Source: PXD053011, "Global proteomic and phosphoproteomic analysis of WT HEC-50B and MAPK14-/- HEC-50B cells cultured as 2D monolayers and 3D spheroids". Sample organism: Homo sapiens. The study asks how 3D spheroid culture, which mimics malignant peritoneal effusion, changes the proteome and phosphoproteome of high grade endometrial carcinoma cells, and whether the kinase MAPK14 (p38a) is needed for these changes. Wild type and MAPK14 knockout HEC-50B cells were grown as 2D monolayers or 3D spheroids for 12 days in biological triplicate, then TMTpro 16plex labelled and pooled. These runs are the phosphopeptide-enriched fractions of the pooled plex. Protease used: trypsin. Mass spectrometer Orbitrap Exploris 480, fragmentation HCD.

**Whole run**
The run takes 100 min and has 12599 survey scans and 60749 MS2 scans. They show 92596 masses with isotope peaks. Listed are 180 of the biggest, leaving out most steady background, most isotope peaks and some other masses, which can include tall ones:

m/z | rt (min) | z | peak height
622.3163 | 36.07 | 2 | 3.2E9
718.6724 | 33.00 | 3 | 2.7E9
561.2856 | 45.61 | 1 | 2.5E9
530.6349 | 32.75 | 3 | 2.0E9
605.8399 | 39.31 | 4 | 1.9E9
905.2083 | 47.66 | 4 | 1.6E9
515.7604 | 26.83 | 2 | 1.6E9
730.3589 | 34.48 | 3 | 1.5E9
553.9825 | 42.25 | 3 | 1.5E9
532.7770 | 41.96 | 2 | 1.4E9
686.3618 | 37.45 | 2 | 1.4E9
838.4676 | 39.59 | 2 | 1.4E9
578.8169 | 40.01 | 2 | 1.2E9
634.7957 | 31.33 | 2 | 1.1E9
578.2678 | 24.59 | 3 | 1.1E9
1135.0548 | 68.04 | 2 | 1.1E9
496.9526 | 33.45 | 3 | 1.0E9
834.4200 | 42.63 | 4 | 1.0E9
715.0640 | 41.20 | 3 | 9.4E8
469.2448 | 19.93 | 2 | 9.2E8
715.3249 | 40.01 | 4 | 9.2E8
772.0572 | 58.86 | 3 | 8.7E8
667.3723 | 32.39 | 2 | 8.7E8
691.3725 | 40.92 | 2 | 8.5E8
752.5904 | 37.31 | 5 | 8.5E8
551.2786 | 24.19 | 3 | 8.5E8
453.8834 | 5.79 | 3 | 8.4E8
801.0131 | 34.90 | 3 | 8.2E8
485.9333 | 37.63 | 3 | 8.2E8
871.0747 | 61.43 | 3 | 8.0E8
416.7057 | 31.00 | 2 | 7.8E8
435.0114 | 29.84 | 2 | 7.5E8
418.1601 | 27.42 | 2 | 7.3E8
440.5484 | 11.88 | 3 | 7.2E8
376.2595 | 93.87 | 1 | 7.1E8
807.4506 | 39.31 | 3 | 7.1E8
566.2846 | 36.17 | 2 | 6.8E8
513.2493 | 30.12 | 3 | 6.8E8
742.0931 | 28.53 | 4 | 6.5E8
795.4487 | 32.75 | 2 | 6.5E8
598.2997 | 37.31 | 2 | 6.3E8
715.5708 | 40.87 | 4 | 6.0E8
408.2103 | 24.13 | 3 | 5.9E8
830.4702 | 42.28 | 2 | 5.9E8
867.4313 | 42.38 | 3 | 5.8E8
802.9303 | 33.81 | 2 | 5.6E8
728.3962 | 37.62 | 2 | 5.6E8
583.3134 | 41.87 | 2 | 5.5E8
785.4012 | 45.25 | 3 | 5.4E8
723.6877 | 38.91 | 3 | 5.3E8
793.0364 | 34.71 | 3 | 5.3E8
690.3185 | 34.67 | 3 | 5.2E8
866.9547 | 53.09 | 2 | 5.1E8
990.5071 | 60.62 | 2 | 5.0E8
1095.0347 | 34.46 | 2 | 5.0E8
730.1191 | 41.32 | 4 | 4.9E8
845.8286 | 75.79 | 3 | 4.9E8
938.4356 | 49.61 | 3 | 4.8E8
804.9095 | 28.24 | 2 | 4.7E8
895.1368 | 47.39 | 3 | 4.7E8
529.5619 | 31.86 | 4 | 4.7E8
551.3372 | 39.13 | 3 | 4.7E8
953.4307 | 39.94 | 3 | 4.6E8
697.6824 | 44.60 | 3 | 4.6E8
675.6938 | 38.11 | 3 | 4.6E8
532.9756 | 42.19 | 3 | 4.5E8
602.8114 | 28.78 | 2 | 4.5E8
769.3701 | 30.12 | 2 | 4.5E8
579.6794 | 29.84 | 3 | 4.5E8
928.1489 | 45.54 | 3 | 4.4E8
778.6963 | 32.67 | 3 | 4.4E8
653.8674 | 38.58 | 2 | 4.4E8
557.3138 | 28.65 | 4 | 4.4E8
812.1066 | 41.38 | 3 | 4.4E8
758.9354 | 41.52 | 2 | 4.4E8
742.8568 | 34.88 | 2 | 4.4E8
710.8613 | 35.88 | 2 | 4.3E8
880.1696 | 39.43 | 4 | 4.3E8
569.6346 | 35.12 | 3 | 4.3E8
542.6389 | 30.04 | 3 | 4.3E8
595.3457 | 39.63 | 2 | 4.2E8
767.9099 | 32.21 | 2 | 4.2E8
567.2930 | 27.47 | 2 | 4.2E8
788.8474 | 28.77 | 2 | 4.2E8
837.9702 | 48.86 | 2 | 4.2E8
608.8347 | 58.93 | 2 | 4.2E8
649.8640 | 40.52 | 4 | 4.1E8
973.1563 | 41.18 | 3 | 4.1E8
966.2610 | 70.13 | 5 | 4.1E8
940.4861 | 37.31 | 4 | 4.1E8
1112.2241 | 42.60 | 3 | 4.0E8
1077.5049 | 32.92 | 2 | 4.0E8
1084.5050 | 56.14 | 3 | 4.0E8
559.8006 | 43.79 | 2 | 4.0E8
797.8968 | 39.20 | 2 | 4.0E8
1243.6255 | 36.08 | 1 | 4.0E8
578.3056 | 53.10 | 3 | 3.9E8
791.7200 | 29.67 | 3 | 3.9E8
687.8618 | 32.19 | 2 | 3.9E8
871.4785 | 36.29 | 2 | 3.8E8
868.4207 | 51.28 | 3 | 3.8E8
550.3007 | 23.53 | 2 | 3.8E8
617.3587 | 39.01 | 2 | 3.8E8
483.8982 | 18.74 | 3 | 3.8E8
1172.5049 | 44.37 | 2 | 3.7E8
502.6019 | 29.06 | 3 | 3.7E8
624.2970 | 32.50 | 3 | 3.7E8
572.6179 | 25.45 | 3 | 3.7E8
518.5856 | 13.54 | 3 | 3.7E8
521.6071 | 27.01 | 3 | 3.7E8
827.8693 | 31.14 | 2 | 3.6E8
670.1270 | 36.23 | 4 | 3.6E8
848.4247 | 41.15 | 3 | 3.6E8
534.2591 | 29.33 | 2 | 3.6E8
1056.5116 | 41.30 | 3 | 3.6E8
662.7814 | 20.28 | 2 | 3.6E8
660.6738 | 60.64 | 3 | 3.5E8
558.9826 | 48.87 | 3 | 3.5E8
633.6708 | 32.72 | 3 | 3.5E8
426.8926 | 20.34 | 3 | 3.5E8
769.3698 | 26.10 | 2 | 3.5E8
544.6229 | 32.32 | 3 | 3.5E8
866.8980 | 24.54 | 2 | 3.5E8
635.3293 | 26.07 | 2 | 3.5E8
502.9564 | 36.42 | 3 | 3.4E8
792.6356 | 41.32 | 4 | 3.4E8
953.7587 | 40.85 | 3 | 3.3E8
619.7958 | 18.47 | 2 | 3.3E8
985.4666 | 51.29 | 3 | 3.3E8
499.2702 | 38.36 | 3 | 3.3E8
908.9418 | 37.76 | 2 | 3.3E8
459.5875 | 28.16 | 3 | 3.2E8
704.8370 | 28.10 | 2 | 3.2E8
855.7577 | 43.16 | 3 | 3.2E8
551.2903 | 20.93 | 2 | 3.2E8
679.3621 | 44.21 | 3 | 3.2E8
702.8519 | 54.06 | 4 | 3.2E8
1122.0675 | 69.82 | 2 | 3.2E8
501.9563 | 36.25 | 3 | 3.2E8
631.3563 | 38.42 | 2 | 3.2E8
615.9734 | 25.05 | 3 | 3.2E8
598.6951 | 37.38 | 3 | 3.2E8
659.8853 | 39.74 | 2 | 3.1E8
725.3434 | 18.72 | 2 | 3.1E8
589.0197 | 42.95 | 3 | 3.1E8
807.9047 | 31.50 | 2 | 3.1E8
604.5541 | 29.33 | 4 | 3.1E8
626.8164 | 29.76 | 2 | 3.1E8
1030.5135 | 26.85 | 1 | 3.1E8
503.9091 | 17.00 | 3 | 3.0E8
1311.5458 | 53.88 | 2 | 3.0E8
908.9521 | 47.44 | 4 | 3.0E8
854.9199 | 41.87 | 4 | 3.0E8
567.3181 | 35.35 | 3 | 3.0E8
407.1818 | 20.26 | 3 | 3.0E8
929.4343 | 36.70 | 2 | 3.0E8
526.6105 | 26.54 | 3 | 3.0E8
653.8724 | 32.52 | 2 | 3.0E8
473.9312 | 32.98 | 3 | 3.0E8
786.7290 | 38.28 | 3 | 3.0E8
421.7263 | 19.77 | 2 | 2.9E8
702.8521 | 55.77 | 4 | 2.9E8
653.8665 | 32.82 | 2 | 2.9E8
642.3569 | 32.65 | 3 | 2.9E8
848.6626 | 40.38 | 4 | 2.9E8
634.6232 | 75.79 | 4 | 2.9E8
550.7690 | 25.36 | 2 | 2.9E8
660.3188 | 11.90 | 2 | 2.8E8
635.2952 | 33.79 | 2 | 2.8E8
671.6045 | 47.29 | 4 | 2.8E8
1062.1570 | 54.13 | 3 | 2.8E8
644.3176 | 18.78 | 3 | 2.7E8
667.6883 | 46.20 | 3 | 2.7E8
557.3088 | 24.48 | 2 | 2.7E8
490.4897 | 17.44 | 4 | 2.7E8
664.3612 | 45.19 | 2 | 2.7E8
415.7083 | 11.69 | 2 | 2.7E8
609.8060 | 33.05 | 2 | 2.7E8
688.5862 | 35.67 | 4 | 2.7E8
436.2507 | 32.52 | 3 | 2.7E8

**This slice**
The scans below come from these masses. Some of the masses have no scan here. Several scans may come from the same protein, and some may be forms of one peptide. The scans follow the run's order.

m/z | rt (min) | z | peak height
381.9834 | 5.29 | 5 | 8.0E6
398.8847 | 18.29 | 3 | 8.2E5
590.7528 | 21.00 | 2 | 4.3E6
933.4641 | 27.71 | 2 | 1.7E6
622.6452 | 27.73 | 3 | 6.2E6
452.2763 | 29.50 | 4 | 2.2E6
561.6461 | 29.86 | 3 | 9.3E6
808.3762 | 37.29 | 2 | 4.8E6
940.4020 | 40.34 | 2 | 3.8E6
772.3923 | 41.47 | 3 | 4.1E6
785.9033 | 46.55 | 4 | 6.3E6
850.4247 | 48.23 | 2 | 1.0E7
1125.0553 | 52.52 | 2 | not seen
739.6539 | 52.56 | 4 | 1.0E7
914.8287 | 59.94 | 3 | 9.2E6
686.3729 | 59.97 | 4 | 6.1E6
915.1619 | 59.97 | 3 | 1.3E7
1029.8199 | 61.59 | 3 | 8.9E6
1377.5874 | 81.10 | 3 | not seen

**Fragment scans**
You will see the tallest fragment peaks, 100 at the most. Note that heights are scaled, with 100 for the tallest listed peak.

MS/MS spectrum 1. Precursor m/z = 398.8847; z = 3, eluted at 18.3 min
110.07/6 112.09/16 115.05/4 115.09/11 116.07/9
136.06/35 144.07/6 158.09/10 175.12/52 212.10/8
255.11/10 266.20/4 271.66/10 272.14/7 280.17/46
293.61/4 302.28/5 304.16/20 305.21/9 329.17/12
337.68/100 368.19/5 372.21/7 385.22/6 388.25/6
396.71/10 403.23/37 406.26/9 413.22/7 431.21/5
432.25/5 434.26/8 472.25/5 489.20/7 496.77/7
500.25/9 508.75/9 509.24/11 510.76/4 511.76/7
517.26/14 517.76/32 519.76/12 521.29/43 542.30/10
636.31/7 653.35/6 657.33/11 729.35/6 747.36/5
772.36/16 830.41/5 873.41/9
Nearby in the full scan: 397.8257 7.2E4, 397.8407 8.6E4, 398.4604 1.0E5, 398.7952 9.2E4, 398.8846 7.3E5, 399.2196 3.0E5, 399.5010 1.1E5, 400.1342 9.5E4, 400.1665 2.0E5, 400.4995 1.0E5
Interpreted peaks: 175.12 is y1, 304.16 is y2, 403.23 is y3, 280.17 is y4++, 337.68 is y5++, 406.26 is b1, 521.29 is b2, 636.31 is b3, 396.71 is b4++, 158.09 is y1-NH3, 385.22 is y3-H2O, 542.30 is y4-NH3, 271.66 is y4-NH3++, 657.33 is y5-NH3, 329.17 is y5-NH3++, 772.36 is y6-NH3, 272.14 is internal DR, 500.25 is internal DRVE, 112.09 is imm. R-NH3, 305.21 is tag ion
Best hit: [+304.2071]-TDDRVER (very high, 99%)
Protein: Microsomal glutathione S-transferase 1 (MGST1, P10620)

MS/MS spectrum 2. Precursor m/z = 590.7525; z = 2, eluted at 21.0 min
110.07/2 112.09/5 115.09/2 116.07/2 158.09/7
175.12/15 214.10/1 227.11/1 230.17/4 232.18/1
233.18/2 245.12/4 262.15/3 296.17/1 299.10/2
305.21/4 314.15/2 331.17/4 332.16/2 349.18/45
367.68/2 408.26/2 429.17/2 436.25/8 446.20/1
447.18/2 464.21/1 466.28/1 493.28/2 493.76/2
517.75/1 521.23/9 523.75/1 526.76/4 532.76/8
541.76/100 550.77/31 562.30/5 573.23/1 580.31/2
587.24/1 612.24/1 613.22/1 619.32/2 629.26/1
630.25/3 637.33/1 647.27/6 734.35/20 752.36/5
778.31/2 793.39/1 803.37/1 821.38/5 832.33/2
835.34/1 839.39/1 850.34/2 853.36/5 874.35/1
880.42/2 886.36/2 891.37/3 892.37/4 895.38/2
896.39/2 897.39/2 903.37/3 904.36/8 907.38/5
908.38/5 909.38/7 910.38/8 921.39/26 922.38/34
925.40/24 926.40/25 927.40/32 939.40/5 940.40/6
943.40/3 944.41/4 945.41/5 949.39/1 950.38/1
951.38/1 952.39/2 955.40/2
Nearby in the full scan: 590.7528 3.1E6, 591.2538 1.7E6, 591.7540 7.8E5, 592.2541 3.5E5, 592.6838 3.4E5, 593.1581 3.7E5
Interpreted peaks: 175.12 is y1, 262.15 is y2, 349.18 is y3, 464.21 is y4, 521.23 is y5, 436.25 is b1, 493.28 is b2, 832.33 is b5, 158.09 is y1-NH3, 245.12 is y2-NH3, 331.17 is y3-H2O, 332.16 is y3-NH3, 446.20 is y4-H2O, 447.18 is y4-NH3, 647.27 is y7-H3PO4, 562.30 is b3-H3PO4, 619.32 is b4-H3PO4, 734.35 is b5-H3PO4, 821.38 is b6-H3PO4, 408.26 is a1, 541.76 is precursor-H3PO4++, 112.09 is imm. R-NH3, 305.21 is tag ion
Best hit: [+304.2071]-MGS[+79.9663]GDSSR (very high, 99%)
Protein: PHD finger protein 10 (PHF10, Q8WUB8)

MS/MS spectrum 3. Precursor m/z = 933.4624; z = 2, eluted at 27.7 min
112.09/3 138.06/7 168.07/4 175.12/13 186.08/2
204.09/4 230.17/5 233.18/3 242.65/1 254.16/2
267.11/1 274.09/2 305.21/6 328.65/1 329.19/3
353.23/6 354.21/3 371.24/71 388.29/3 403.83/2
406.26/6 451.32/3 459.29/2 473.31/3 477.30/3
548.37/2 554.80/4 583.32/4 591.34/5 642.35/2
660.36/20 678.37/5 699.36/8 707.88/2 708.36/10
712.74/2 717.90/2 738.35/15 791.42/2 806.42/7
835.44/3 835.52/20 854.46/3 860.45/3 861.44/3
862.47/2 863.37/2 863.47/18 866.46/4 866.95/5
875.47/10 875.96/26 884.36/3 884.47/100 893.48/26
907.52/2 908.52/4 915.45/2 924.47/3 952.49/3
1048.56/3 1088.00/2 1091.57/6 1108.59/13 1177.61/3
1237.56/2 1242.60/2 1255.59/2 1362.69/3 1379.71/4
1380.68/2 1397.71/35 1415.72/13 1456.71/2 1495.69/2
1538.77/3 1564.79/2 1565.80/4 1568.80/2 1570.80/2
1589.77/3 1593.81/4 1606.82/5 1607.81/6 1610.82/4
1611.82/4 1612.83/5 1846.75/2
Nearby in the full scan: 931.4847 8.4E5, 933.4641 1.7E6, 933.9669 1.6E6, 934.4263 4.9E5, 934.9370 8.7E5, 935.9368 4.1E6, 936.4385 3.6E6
Interpreted peaks: 175.12 is y1, 371.24 is y3, 583.32 is y5, 1108.59 is y11, 554.80 is y11++, 406.26 is b1, 477.30 is b2, 591.34 is b3, 1495.69 is b12, 353.23 is y3-H2O, 354.21 is y3-NH3, 1091.57 is y11-NH3, 1177.61 is y12-H3PO4, 1362.69 is y14-H3PO4, 459.29 is b2-H2O, 660.36 is b4-H3PO4, 1397.71 is b12-H3PO4, 699.36 is b12-H3PO4++, 884.47 is precursor-H3PO4++, 924.47 is precursor-H2O++, 254.16 is internal RP, 112.09 is imm. R-NH3, 305.21 is tag ion
Best hit: [+304.2071]-TANS[+79.9663]PGSGARPDPVR (very high, 99%)
Protein: Probable ATP-dependent RNA helicase DDX10 (DDX10, Q13206)

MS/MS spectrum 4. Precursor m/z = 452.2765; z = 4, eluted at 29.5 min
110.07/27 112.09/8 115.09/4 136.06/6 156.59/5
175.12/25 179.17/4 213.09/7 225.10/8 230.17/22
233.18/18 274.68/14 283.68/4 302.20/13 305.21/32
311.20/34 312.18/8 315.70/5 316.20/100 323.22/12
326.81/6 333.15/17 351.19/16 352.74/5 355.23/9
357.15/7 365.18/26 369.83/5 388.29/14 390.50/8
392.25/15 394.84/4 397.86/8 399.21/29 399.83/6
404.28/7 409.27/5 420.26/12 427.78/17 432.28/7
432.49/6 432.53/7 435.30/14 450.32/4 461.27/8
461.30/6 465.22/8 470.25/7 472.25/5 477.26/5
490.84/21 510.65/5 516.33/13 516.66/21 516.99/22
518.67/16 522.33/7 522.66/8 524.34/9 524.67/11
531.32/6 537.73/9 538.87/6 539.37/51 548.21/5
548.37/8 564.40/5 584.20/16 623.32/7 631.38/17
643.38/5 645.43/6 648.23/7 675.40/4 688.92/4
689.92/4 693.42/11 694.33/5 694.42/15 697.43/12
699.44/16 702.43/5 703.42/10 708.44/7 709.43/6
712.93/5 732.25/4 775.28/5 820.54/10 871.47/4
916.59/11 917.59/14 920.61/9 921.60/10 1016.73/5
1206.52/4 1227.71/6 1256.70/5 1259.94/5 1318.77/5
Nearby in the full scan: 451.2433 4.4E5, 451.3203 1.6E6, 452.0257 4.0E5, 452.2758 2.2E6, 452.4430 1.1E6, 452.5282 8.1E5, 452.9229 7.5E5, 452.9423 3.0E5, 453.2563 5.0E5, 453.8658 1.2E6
Interpreted peaks: 490.84 is y3++, 539.37 is y4++, 392.25 is b1, 274.68 is b2++, 365.18 is b3++, 531.32 is b2-NH3, 631.38 is b3-H3PO4, 316.20 is b3-H3PO4++, 427.78 is precursor-H3PO4++++, 112.09 is imm. R-NH3, 305.21 is tag ion
Best hit: [+304.2071]-SRT[+79.9663]PPK[+304.2071]K[+304.2071] (low, 50%) or something unlisted (low, 50%)
Protein: Peroxisome proliferator-activated receptor gamma coactivator-related protein 1 (PPRC1, Q5VV67), if the peptide is right

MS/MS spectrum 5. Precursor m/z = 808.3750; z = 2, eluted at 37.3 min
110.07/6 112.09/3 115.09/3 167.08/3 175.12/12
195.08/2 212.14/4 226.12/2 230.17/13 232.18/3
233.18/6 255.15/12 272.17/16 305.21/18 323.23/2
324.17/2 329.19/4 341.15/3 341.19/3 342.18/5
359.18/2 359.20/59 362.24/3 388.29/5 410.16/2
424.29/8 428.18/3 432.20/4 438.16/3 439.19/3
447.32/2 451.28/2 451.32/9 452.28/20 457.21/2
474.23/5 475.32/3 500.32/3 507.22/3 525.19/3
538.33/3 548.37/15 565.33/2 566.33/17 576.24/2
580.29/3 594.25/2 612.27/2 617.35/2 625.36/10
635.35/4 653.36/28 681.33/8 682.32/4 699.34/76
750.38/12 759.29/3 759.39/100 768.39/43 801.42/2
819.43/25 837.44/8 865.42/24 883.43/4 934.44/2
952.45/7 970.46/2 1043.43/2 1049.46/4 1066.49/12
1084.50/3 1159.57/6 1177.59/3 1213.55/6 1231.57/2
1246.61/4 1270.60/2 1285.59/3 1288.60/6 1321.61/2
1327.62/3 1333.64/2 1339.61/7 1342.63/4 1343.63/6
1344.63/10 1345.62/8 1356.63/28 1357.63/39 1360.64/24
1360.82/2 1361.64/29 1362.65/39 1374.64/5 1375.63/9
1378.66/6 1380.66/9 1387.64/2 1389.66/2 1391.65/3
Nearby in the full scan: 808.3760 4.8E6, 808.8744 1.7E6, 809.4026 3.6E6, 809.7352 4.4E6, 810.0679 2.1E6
Interpreted peaks: 175.12 is y1, 272.17 is y2, 359.20 is y3, 474.23 is y4, 699.34 is y6, 452.28 is b1, 566.33 is b2, 653.36 is b3, 255.15 is y2-NH3, 341.19 is y3-H2O, 342.18 is y3-NH3, 457.21 is y4-NH3, 681.33 is y6-H2O, 682.32 is y6-NH3, 865.42 is y8-H3PO4, 952.45 is y9-H3PO4, 1066.49 is y10-H3PO4, 635.35 is b3-H2O, 819.43 is b5-H3PO4, 1159.57 is b8-H3PO4, 1246.61 is b9-H3PO4, 424.29 is a1, 538.33 is a2, 625.36 is a3, 759.39 is precursor-H3PO4++, 226.12 is internal PQ, 341.15 is internal PQD, 428.18 is internal PQDS, 112.09 is imm. R-NH3, 305.21 is tag ion
Best hit: [+304.2071]-FNSPS[+79.9663]PQDSPR (very high, 98%)
Protein: Nuclear factor 1 C-type (NFIC, P08651)

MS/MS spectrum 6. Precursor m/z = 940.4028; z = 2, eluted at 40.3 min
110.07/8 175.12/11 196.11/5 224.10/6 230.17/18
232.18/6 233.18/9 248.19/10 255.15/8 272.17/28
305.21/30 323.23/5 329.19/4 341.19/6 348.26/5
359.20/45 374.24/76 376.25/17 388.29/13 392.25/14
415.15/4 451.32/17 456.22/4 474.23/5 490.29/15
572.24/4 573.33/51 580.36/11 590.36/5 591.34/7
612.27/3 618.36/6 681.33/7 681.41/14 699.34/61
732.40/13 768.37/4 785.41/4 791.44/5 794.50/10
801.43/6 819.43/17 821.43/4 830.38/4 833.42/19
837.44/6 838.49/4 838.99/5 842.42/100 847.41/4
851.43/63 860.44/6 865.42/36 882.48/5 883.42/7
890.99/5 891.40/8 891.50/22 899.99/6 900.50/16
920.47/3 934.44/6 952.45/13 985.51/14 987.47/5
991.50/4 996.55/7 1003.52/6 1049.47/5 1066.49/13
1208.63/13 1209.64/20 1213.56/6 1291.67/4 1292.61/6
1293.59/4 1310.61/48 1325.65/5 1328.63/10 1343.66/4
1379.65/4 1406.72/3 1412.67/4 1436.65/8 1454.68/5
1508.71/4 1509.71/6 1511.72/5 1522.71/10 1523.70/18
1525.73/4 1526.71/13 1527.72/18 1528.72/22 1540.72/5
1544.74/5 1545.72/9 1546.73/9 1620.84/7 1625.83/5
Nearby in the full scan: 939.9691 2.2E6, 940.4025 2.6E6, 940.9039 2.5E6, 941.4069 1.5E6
Against scan 5, this peptide measures about 264.06 Da heavier. Recurring here: scan 5's y1, y2, y3, y4 and y6. Moved by the same mass: that scan's b2 to 830.38 (b4 here).
Interpreted peaks: 175.12 is y1, 272.17 is y2, 359.20 is y3, 474.23 is y4, 699.34 is y6, 830.38 is b4, 255.15 is y2-NH3, 341.19 is y3-H2O, 456.22 is y4-H2O, 681.33 is y6-H2O, 768.37 is y7-H3PO4, 865.42 is y8-H3PO4, 952.45 is y9-H3PO4, 1066.49 is y10-H3PO4, 1213.56 is y11-H3PO4, 1310.61 is y12-H3PO4, 618.36 is b3-H3PO4, 732.40 is b4-H3PO4, 819.43 is b5-H3PO4, 305.21 is tag ion
Best hit: [+304.2071]-S[+79.9663]PFNSPS[+79.9663]PQDSPR (very high, 98%)
Protein: Nuclear factor 1 C-type (NFIC, P08651)

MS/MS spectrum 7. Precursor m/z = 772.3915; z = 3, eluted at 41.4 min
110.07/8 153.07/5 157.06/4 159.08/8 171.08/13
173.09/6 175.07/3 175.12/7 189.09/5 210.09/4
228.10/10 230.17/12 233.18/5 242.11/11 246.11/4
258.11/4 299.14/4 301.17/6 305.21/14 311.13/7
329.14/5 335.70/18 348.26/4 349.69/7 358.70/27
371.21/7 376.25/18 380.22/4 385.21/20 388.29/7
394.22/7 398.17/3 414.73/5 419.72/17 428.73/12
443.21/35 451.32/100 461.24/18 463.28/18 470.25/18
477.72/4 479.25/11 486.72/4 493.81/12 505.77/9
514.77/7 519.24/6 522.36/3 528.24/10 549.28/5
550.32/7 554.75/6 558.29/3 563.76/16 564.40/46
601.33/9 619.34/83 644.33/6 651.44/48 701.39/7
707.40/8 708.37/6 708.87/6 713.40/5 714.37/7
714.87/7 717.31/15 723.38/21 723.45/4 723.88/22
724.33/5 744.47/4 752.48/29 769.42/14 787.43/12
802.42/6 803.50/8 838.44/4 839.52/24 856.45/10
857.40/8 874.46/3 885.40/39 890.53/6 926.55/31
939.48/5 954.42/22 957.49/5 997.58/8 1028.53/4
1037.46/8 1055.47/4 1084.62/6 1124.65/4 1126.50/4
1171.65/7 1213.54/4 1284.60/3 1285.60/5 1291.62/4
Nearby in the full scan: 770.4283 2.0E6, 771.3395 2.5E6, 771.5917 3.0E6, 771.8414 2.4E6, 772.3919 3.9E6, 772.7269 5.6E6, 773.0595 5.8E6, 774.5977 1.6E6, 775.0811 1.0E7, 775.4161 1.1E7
Interpreted peaks: 451.32 is y1, 564.40 is y2, 651.44 is y3, 752.48 is y4, 839.52 is y5, 926.55 is y6, 997.58 is y7, 1084.62 is y8, 1171.65 is y9, 376.25 is b1, 463.28 is b2, 550.32 is b3, 717.31 is b4, 885.40 is b6, 619.34 is b4-H3PO4, 787.43 is b6-H3PO4, 874.46 is b7-H3PO4, 954.42 is b7-H2O, 1055.47 is b8-H2O, 1126.50 is b9-H2O, 1213.54 is b10-H2O, 348.26 is a1, 857.40 is a6, 157.06 is internal SS-H2O, 159.08 is internal AS, 171.08 is internal ST-H2O, 173.09 is internal TA, 175.07 is internal SS, 189.09 is internal ST, 228.10 is internal ASS-H2O, 246.11 is internal ASS, 305.21 is tag ion
Best hit: [+304.2071]-ASSS[+79.9663]PASTASSASSTSLK[+304.2071] (very high, 98%)
Protein: Transducin-like enhancer protein 1 (TLE1, Q04724)

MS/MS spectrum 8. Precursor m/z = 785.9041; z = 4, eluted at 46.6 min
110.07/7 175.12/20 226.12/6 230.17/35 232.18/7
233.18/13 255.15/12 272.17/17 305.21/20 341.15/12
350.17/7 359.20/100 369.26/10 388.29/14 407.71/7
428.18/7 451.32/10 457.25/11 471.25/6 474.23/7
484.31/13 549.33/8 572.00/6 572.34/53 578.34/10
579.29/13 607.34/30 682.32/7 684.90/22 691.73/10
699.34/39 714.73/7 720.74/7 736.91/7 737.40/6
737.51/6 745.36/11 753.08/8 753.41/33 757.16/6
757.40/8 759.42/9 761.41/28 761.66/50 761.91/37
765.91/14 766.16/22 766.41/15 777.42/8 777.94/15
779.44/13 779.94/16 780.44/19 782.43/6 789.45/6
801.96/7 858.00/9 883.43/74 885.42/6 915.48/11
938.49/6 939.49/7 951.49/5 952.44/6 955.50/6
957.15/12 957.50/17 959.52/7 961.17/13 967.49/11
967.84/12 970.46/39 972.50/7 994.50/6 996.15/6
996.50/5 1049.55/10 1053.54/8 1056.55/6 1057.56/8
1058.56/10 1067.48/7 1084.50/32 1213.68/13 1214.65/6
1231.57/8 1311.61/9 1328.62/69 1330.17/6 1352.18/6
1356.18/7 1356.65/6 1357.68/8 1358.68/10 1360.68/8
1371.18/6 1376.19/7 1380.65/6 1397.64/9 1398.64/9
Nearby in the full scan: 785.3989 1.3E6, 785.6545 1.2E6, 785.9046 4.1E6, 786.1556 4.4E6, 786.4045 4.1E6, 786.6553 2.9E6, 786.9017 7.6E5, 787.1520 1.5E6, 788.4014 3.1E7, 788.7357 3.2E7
Against scan 6, the neutral mass is about 1260.80 Da heavier. The peaks in common include that scan's y1, y2, y3, y4 and y6.
Interpreted peaks: 175.12 is y1, 272.17 is y2, 359.20 is y3, 474.23 is y4, 699.34 is y6, 350.17 is y6++, 883.43 is y8, 970.46 is y9, 1084.50 is y10, 1231.57 is y11, 1328.62 is y12, 737.51 is b1, 369.26 is b1++, 484.31 is b3++, 1213.68 is b5, 607.34 is b5++, 549.33 is b6+++, 957.15 is b17+++, 255.15 is y2-NH3, 682.32 is y6-NH3, 952.44 is y9-H2O, 1067.48 is y10-NH3, 1397.64 is y13-H3PO4, 915.48 is y14-H3PO4++, 858.00 is b7-H3PO4++, 761.41 is precursor-H3PO4++++, 226.12 is internal PQ, 341.15 is internal PQD, 428.18 is internal SPQD, 305.21 is tag ion, 761.66 is precursor-H3PO4++++ iso1, 761.91 is precursor-H3PO4++++ iso2, 1398.64 is y13-H3PO4 iso1
Best hit: [+304.2071]-K[+304.2071]TEMDK[+304.2071]S[+79.9663]PFNSPSPQDSPR (very high, 99%)
Protein: Nuclear factor 1 C-type (NFIC, P08651)

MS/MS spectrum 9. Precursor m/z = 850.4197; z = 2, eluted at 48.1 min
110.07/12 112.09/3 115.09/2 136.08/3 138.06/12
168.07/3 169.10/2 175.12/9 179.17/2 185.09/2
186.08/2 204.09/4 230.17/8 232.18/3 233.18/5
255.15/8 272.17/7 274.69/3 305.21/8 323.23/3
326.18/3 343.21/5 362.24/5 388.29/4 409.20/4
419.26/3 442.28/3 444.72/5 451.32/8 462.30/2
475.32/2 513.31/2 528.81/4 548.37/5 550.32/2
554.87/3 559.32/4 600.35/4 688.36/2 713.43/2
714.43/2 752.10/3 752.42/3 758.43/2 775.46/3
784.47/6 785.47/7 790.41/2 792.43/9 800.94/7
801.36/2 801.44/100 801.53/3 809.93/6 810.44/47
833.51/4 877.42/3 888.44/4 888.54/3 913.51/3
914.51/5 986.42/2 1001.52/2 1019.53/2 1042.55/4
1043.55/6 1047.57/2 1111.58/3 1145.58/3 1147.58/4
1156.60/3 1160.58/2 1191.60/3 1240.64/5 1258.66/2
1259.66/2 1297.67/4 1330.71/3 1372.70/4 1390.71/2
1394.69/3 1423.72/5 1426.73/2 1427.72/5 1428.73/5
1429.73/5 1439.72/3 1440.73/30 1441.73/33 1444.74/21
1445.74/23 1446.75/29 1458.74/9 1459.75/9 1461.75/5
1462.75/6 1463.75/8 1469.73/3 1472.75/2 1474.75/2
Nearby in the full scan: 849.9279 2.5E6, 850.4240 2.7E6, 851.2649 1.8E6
Interpreted peaks: 175.12 is y1, 272.17 is y2, 343.21 is y3, 442.28 is y4, 513.31 is y5, 600.35 is y6, 713.43 is y7, 784.47 is y8, 913.51 is y9, 1042.55 is y10, 362.24 is b1, 419.26 is b2, 986.42 is b7, 255.15 is y2-NH3, 326.18 is y3-NH3, 1111.58 is y11-H3PO4, 559.32 is b4-H3PO4, 688.36 is b5-H3PO4, 888.44 is b7-H3PO4, 1001.52 is b8-H3PO4, 1258.66 is b11-H3PO4, 462.30 is a3, 800.94 is precursor-H3PO4++, 112.09 is imm. R-NH3, 305.21 is tag ion, 714.43 is y7 iso1, 785.47 is y8 iso1, 801.44 is precursor-H3PO4++ iso1, 914.51 is y9 iso1, 1043.55 is y10 iso1, 1259.66 is b11-H3PO4 iso1
Best hit: [+304.2071]-GGAS[+79.9663]EEALSAVAPR picked at isotope +1 (high, 90%)
Protein: Synaptojanin-2 (SYNJ2, O15056)

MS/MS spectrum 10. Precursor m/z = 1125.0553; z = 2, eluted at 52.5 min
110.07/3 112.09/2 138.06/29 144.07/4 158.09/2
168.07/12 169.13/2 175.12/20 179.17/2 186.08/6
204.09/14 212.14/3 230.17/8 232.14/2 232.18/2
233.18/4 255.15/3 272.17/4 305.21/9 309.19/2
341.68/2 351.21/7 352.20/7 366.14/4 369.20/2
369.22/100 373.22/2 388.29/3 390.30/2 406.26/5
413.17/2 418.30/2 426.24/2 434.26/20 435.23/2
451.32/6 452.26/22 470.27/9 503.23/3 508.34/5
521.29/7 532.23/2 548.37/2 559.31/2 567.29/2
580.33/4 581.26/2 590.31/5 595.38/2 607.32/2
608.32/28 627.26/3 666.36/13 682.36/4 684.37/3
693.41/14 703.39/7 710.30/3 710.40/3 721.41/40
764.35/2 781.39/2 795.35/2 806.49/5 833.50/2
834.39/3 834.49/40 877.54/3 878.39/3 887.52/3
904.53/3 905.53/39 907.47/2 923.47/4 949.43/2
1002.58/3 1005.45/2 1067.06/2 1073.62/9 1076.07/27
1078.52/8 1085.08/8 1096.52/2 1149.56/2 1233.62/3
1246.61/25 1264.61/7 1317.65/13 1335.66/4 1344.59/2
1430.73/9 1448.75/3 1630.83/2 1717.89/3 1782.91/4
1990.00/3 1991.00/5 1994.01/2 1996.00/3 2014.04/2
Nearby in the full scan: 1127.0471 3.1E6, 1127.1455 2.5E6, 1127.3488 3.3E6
Interpreted peaks: 175.12 is y1, 272.17 is y2, 369.22 is y3, 1344.59 is y12, 434.26 is b1, 521.29 is b2, 608.32 is b3, 721.41 is b4, 834.49 is b5, 905.53 is b6, 1002.58 is b7, 1073.62 is b8, 158.09 is y1-NH3, 255.15 is y2-NH3, 351.21 is y3-H2O, 352.20 is y3-NH3, 452.26 is y4-H3PO4, 532.23 is y4-H2O, 567.29 is y5-H3PO4, 666.36 is y6-H3PO4, 781.39 is y7-H3PO4, 1078.52 is y10-H3PO4, 1149.56 is y11-H3PO4, 1246.61 is y12-H3PO4, 1317.65 is y13-H3PO4, 1430.73 is y14-H3PO4, 1717.89 is y17-H3PO4, 590.31 is b3-H2O, 703.39 is b4-H2O, 887.52 is b6-H2O, 1782.91 is b15-H3PO4, 406.26 is a1, 580.33 is a3, 693.41 is a4, 806.49 is a5, 877.54 is a6, 1076.07 is precursor-H3PO4++, 413.17 is internal PAED, 581.26 is internal PAPAED, 627.26 is internal PAEDVD, 112.09 is imm. R-NH3, 305.21 is tag ion
Best hit: [+304.2071]-ESSIIAPAPAEDVDT[+79.9663]PPR (very high, 99%)
Protein: Histone-lysine N-methyltransferase EZH2 (EZH2, Q15910)

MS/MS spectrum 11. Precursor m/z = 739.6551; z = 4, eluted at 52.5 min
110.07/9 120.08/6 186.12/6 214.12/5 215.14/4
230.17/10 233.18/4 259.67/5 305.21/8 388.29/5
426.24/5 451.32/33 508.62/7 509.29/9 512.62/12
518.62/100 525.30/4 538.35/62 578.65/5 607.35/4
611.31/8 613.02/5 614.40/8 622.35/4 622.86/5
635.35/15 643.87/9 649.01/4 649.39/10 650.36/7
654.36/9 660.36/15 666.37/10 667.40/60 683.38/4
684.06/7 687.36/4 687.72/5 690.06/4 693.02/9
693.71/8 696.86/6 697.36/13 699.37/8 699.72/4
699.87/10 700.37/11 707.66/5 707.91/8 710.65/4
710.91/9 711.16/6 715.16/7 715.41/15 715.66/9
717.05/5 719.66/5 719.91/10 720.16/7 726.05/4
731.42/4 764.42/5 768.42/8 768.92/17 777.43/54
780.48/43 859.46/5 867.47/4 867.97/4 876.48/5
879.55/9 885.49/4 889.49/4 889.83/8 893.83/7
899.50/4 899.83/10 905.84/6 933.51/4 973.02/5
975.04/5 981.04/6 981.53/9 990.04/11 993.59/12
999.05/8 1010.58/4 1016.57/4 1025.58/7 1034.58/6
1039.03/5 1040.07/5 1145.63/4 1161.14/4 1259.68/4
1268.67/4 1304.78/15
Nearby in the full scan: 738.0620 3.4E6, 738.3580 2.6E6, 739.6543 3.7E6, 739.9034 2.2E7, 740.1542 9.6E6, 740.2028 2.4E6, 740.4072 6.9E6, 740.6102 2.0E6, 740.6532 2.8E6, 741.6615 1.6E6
Interpreted peaks: 451.32 is y1, 538.35 is y2, 667.40 is y3, 780.48 is y4, 879.55 is y5, 993.59 is y6, 1304.78 is y9, 259.67 is b2++, 643.87 is b9++, 1039.03 is b16++, 693.02 is b16+++, 726.05 is b17+++, 649.39 is y3-H2O, 614.40 is b3-NH3, 1025.58 is b7-H2O, 635.35 is b9-NH3++, 777.43 is b12-H3PO4++, 876.48 is b14-H3PO4++, 990.04 is b16-H3PO4++, 715.16 is precursor-H3PO4++++, 186.12 is internal NV-CO, 214.12 is internal NV, 215.14 is internal TI, 426.24 is internal PTIN, 525.30 is internal PTINV, 305.21 is tag ion, 715.41 is precursor-H3PO4++++ iso1, 715.66 is precursor-H3PO4++++ iso2
Best hit: [+304.2071]-GRLPNNSSRPST[+79.9663]PTINVLESK[+304.2071] (moderate, 70%) or [+304.2071]-GRLPNNSSRPS[+79.9663]TPTINVLESK[+304.2071] (very low, 25%)
The site of the modification is ambiguous.
Protein: Histone-lysine N-methyltransferase EZH2 (EZH2, Q15910)

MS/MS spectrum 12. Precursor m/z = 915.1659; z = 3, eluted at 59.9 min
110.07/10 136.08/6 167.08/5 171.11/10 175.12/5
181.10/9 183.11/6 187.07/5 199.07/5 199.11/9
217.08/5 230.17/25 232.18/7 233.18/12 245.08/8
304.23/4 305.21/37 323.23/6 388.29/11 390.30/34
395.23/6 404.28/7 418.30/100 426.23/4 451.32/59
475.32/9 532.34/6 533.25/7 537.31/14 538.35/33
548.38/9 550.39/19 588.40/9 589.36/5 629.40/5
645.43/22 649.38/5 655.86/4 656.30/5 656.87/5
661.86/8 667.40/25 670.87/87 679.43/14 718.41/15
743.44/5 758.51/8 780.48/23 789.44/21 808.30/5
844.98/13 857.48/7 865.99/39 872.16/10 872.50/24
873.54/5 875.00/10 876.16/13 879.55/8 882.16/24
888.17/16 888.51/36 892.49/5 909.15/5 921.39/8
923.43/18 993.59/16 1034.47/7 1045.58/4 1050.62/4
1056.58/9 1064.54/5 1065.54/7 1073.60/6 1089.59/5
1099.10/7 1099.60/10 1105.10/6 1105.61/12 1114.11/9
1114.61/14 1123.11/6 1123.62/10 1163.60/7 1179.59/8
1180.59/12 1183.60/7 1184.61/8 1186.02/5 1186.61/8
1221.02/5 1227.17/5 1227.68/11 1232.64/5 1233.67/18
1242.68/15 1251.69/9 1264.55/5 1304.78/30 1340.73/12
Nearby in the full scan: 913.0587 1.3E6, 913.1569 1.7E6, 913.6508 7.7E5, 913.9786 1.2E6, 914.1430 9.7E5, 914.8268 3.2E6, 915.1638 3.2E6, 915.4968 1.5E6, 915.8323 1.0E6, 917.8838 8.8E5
Interpreted peaks: 451.32 is y1, 538.35 is y2, 667.40 is y3, 780.48 is y4, 879.55 is y5, 993.59 is y6, 1304.78 is y9, 418.30 is b1, 629.40 is b3, 743.44 is b4, 1073.60 is b7, 537.31 is b7++, 649.38 is y3-H2O, 1114.11 is y18-H3PO4++, 1056.58 is b7-NH3, 1340.73 is b10-H3PO4, 670.87 is b10-H3PO4++, 390.30 is a1, 909.15 is precursor-NH3+++, 426.23 is internal PTIN, 305.21 is tag ion, 1114.61 is y18-H3PO4++ iso1
Best hit: [+304.2071]-LPNNSSRPST[+79.9663]PTINVLESK[+304.2071] picked at isotope +1 (moderate, 80%) or [+304.2071]-LPNNSSRPS[+79.9663]TPTINVLESK[+304.2071] picked at isotope +1 (very low, 20%)
The site of the modification is ambiguous.
Protein: Histone-lysine N-methyltransferase EZH2 (EZH2, Q15910)

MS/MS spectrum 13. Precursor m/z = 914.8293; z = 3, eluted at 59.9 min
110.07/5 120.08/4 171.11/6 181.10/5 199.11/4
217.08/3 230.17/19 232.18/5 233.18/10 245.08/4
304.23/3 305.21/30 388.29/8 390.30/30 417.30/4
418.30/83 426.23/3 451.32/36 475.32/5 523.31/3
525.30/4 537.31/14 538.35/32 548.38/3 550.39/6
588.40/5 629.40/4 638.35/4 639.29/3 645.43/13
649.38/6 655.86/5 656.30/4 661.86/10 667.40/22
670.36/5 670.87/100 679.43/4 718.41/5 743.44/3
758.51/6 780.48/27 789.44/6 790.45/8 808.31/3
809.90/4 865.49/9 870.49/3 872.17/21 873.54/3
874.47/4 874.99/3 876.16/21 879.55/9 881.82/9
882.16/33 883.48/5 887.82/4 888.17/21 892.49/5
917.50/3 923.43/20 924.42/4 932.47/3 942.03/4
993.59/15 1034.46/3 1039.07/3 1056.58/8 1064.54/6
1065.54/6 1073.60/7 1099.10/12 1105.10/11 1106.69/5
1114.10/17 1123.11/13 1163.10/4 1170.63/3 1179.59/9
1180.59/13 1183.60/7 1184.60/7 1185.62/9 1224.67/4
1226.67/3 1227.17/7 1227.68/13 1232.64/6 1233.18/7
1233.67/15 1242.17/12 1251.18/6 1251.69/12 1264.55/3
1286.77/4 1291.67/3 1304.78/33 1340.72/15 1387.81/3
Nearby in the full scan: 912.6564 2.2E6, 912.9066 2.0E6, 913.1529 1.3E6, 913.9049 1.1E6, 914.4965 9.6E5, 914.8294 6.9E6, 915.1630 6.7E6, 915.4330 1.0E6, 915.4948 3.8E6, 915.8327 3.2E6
Interpreted peaks: 451.32 is y1, 538.35 is y2, 667.40 is y3, 780.48 is y4, 879.55 is y5, 993.59 is y6, 1304.78 is y9, 1163.10 is y18++, 418.30 is b1, 629.40 is b3, 743.44 is b4, 917.50 is b6, 1073.60 is b7, 537.31 is b7++, 932.47 is b14++, 649.38 is y3-H2O, 1286.77 is y9-H2O, 1387.81 is y10-H3PO4, 1114.10 is y18-H3PO4++, 1056.58 is b7-NH3, 1340.72 is b10-H3PO4, 670.87 is b10-H3PO4++, 809.90 is b12-H2O++, 883.48 is b14-H3PO4++, 390.30 is a1, 882.16 is precursor-H3PO4+++, 171.11 is internal PT-CO, 181.10 is internal PT-H2O, 199.11 is internal PT, 217.08 is internal ES, 426.23 is internal PTIN, 525.30 is internal PTINV, 305.21 is tag ion
Best hit: [+304.2071]-LPNNSSRPST[+79.9663]PTINVLESK[+304.2071] (high, 90%) or [+304.2071]-LPNNSSRPS[+79.9663]TPTINVLESK[+304.2071] (very low, 5%)
The site of the modification is ambiguous.
Protein: Histone-lysine N-methyltransferase EZH2 (EZH2, Q15910)

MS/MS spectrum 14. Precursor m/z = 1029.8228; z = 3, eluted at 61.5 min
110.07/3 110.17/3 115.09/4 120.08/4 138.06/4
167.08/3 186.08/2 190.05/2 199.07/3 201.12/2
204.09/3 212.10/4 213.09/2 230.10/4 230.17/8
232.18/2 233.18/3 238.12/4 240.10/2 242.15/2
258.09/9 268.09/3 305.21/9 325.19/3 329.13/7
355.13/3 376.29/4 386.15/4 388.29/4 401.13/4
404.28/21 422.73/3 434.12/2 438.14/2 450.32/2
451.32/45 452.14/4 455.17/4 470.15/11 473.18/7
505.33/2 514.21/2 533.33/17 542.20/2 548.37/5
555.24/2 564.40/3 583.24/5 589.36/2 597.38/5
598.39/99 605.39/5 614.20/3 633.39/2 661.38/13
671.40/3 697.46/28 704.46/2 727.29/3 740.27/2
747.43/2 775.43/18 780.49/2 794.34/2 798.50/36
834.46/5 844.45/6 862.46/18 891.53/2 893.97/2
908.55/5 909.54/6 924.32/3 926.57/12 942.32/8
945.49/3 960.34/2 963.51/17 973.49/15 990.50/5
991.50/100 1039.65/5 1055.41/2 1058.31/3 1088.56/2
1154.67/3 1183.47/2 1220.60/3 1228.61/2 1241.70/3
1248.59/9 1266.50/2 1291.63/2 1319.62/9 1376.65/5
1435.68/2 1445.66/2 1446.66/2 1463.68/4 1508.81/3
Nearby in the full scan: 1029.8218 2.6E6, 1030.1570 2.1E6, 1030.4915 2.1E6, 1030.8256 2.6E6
Interpreted peaks: 451.32 is y1, 598.39 is y2, 697.46 is y3, 798.50 is y4, 926.57 is y5, 1039.65 is y6, 1154.67 is y7, 1241.70 is y8, 404.28 is b1, 533.33 is b2, 661.38 is b3, 775.43 is b4, 862.46 is b5, 991.50 is b6, 1088.56 is b7, 1248.59 is b8, 1319.62 is b9, 1376.65 is b10, 1463.68 is b11, 780.49 is y4-H2O, 908.55 is y5-H2O, 909.54 is y5-NH3, 844.45 is b5-H2O, 973.49 is b6-H2O, 1445.66 is b11-H2O, 1446.66 is b11-NH3, 376.29 is a1, 505.33 is a2, 633.39 is a3, 747.43 is a4, 834.46 is a5, 963.51 is a6, 1291.63 is a9, 1435.68 is a11, 201.12 is internal TV, 230.10 is internal PC[+57.0215]-CO, 242.15 is internal LQ, 258.09 is internal PC[+57.0215], 329.13 is internal PC[+57.0215]A, 386.15 is internal PC[+57.0215]AG, 473.18 is internal PC[+57.0215]AGS, 120.08 is imm. F, 305.21 is tag ion
Best hit: [+304.2071]-VEQNSEPC[+57.0215]AGSSS[+79.9663]ESDLQTVFK[+304.2071] (low, 50%) or [+304.2071]-VEQNSEPC[+57.0215]AGSS[+79.9663]SESDLQTVFK[+304.2071] (low, 40%) or [+304.2071]-VEQNSEPC[+57.0215]AGS[+79.9663]SSESDLQTVFK[+304.2071] (very low, 5%)
The site of the modification is ambiguous.
Protein: Putative E3 ubiquitin-protein ligase UBR7 (UBR7, Q8N806)

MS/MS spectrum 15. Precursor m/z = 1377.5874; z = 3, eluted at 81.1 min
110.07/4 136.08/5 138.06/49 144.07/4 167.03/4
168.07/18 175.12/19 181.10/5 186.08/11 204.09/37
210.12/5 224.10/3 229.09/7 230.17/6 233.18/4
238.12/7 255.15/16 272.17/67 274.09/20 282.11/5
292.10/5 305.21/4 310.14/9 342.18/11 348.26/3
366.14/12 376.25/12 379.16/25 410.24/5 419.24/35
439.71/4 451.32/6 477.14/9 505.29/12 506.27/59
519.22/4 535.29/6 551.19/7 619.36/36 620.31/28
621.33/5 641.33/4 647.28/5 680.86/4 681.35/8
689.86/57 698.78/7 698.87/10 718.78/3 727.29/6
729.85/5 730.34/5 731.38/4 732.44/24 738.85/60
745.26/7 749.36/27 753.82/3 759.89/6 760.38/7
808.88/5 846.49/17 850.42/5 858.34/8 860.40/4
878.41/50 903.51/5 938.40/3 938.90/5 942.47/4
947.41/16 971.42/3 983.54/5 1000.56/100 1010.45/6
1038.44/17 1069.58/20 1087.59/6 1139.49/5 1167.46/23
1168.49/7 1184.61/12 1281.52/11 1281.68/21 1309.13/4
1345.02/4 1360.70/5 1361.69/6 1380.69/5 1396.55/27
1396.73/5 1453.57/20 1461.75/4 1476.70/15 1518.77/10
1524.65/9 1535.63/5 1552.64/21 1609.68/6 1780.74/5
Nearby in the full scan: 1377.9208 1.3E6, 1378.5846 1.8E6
Interpreted peaks: 175.12 is y1, 272.17 is y2, 419.24 is y3, 210.12 is y3++, 506.27 is y4, 619.36 is y5, 732.44 is y6, 846.49 is y7, 903.51 is y8, 1000.56 is y9, 1476.70 is y13, 738.85 is y13++, 376.25 is b1, 505.29 is b2, 749.36 is b4, 878.41 is b5, 1038.44 is b6, 1281.52 is b8, 1396.55 is b9, 1453.57 is b10, 1552.64 is b11, 1609.68 is b12, 1780.74 is b14, 255.15 is y2-NH3, 983.54 is y9-NH3, 1069.58 is y10-H3PO4, 535.29 is y10-H3PO4++, 1184.61 is y11-H3PO4, 641.33 is y12-H3PO4++, 689.86 is y13-H3PO4++, 729.85 is y13-H2O++, 730.34 is y13-NH3++, 808.88 is y15-H3PO4++, 860.40 is b5-H2O, 348.26 is a1, 850.42 is a5, 1010.45 is a6, 1524.65 is a11, 229.09 is internal GGN, 310.14 is internal PPD, 342.18 is internal GGNL, 477.14 is internal PPDS[+79.9663], 136.08 is imm. Y, 305.21 is tag ion
Best hit: [+304.2071]-AEDEEC[+57.0215]ENDGVGGNLLC[+57.0215]SYGT[+79.9663]PPDS[+79.9663]PGNLLSFPR (moderate, 75%) or [+304.2071]-AEDEEC[+57.0215]ENDGVGGNLLC[+57.0215]S[+79.9663]YGTPPDS[+79.9663]PGNLLSFPR (very low, 20%) or [+304.2071]-AEDEEC[+57.0215]ENDGVGGNLLC[+57.0215]SY[+79.9663]GTPPDS[+79.9663]PGNLLSFPR (very low, 5%)
The site of the modification is ambiguous.
Protein: Phosphatidylinositol 5-phosphate 4-kinase type-2 beta (PIP4K2B, P78356)

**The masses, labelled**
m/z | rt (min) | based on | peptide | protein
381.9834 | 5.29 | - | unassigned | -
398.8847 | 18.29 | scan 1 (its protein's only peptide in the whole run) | [+304.2071]-TDDRVER | MGST1 (rests on one peptide)
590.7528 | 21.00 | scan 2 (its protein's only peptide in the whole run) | [+304.2071]-MGS[+79.9663]GDSSR | PHF10 (rests on one peptide)
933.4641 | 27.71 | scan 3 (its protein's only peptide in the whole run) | [+304.2071]-TANS[+79.9663]PGSGARPDPVR | DDX10 (rests on one peptide)
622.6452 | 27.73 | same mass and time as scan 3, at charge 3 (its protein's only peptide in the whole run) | [+304.2071]-TANS[+79.9663]PGSGARPDPVR | DDX10 (rests on one peptide)
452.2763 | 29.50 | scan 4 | [+304.2071]-SRT[+79.9663]PPK[+304.2071]K[+304.2071] (only a guess) | PPRC1, if the peptide is right
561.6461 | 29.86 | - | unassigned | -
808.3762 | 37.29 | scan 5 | [+304.2071]-FNSPS[+79.9663]PQDSPR | NFIC
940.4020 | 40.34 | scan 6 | [+304.2071]-S[+79.9663]PFNSPS[+79.9663]PQDSPR | NFIC
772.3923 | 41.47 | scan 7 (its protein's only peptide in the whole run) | [+304.2071]-ASSS[+79.9663]PASTASSASSTSLK[+304.2071] | TLE1 (rests on one peptide)
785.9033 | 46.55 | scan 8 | [+304.2071]-K[+304.2071]TEMDK[+304.2071]S[+79.9663]PFNSPSPQDSPR | NFIC
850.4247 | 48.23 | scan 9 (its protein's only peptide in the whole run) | [+304.2071]-GGAS[+79.9663]EEALSAVAPR picked at isotope +1 | SYNJ2 (rests on one peptide)
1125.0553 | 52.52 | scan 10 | [+304.2071]-ESSIIAPAPAEDVDT[+79.9663]PPR | EZH2
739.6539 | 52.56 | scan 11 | [+304.2071]-GRLPNNSSRPST[+79.9663]PTINVLESK[+304.2071] (site uncertain) | EZH2
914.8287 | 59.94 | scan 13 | [+304.2071]-LPNNSSRPST[+79.9663]PTINVLESK[+304.2071] (site uncertain) | EZH2
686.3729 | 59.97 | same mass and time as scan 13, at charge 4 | [+304.2071]-LPNNSSRPST[+79.9663]PTINVLESK[+304.2071] (site uncertain) | EZH2
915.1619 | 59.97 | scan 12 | [+304.2071]-LPNNSSRPST[+79.9663]PTINVLESK[+304.2071] picked at isotope +1 (site uncertain) | EZH2
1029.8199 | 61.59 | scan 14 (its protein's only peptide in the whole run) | [+304.2071]-VEQNSEPC[+57.0215]AGSSS[+79.9663]ESDLQTVFK[+304.2071] (site uncertain) | UBR7 (rests on one peptide)
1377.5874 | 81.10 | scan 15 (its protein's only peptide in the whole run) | [+304.2071]-AEDEEC[+57.0215]ENDGVGGNLLC[+57.0215]SYGT[+79.9663]PPDS[+79.9663]PGNLLSFPR (site uncertain) | PIP4K2B (rests on one peptide)

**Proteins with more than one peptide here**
- Scans 5, 6 and 8: 3 peptides of Nuclear factor 1 C-type (NFIC, P08651). These scans cover residues 327-345 of its 508 residues.
- Scans 10, 11, 12 and 13: 3 peptides of Histone-lysine N-methyltransferase EZH2 (EZH2, Q15910). These scans cover residues 356-376 and 473-490 of its 746 residues.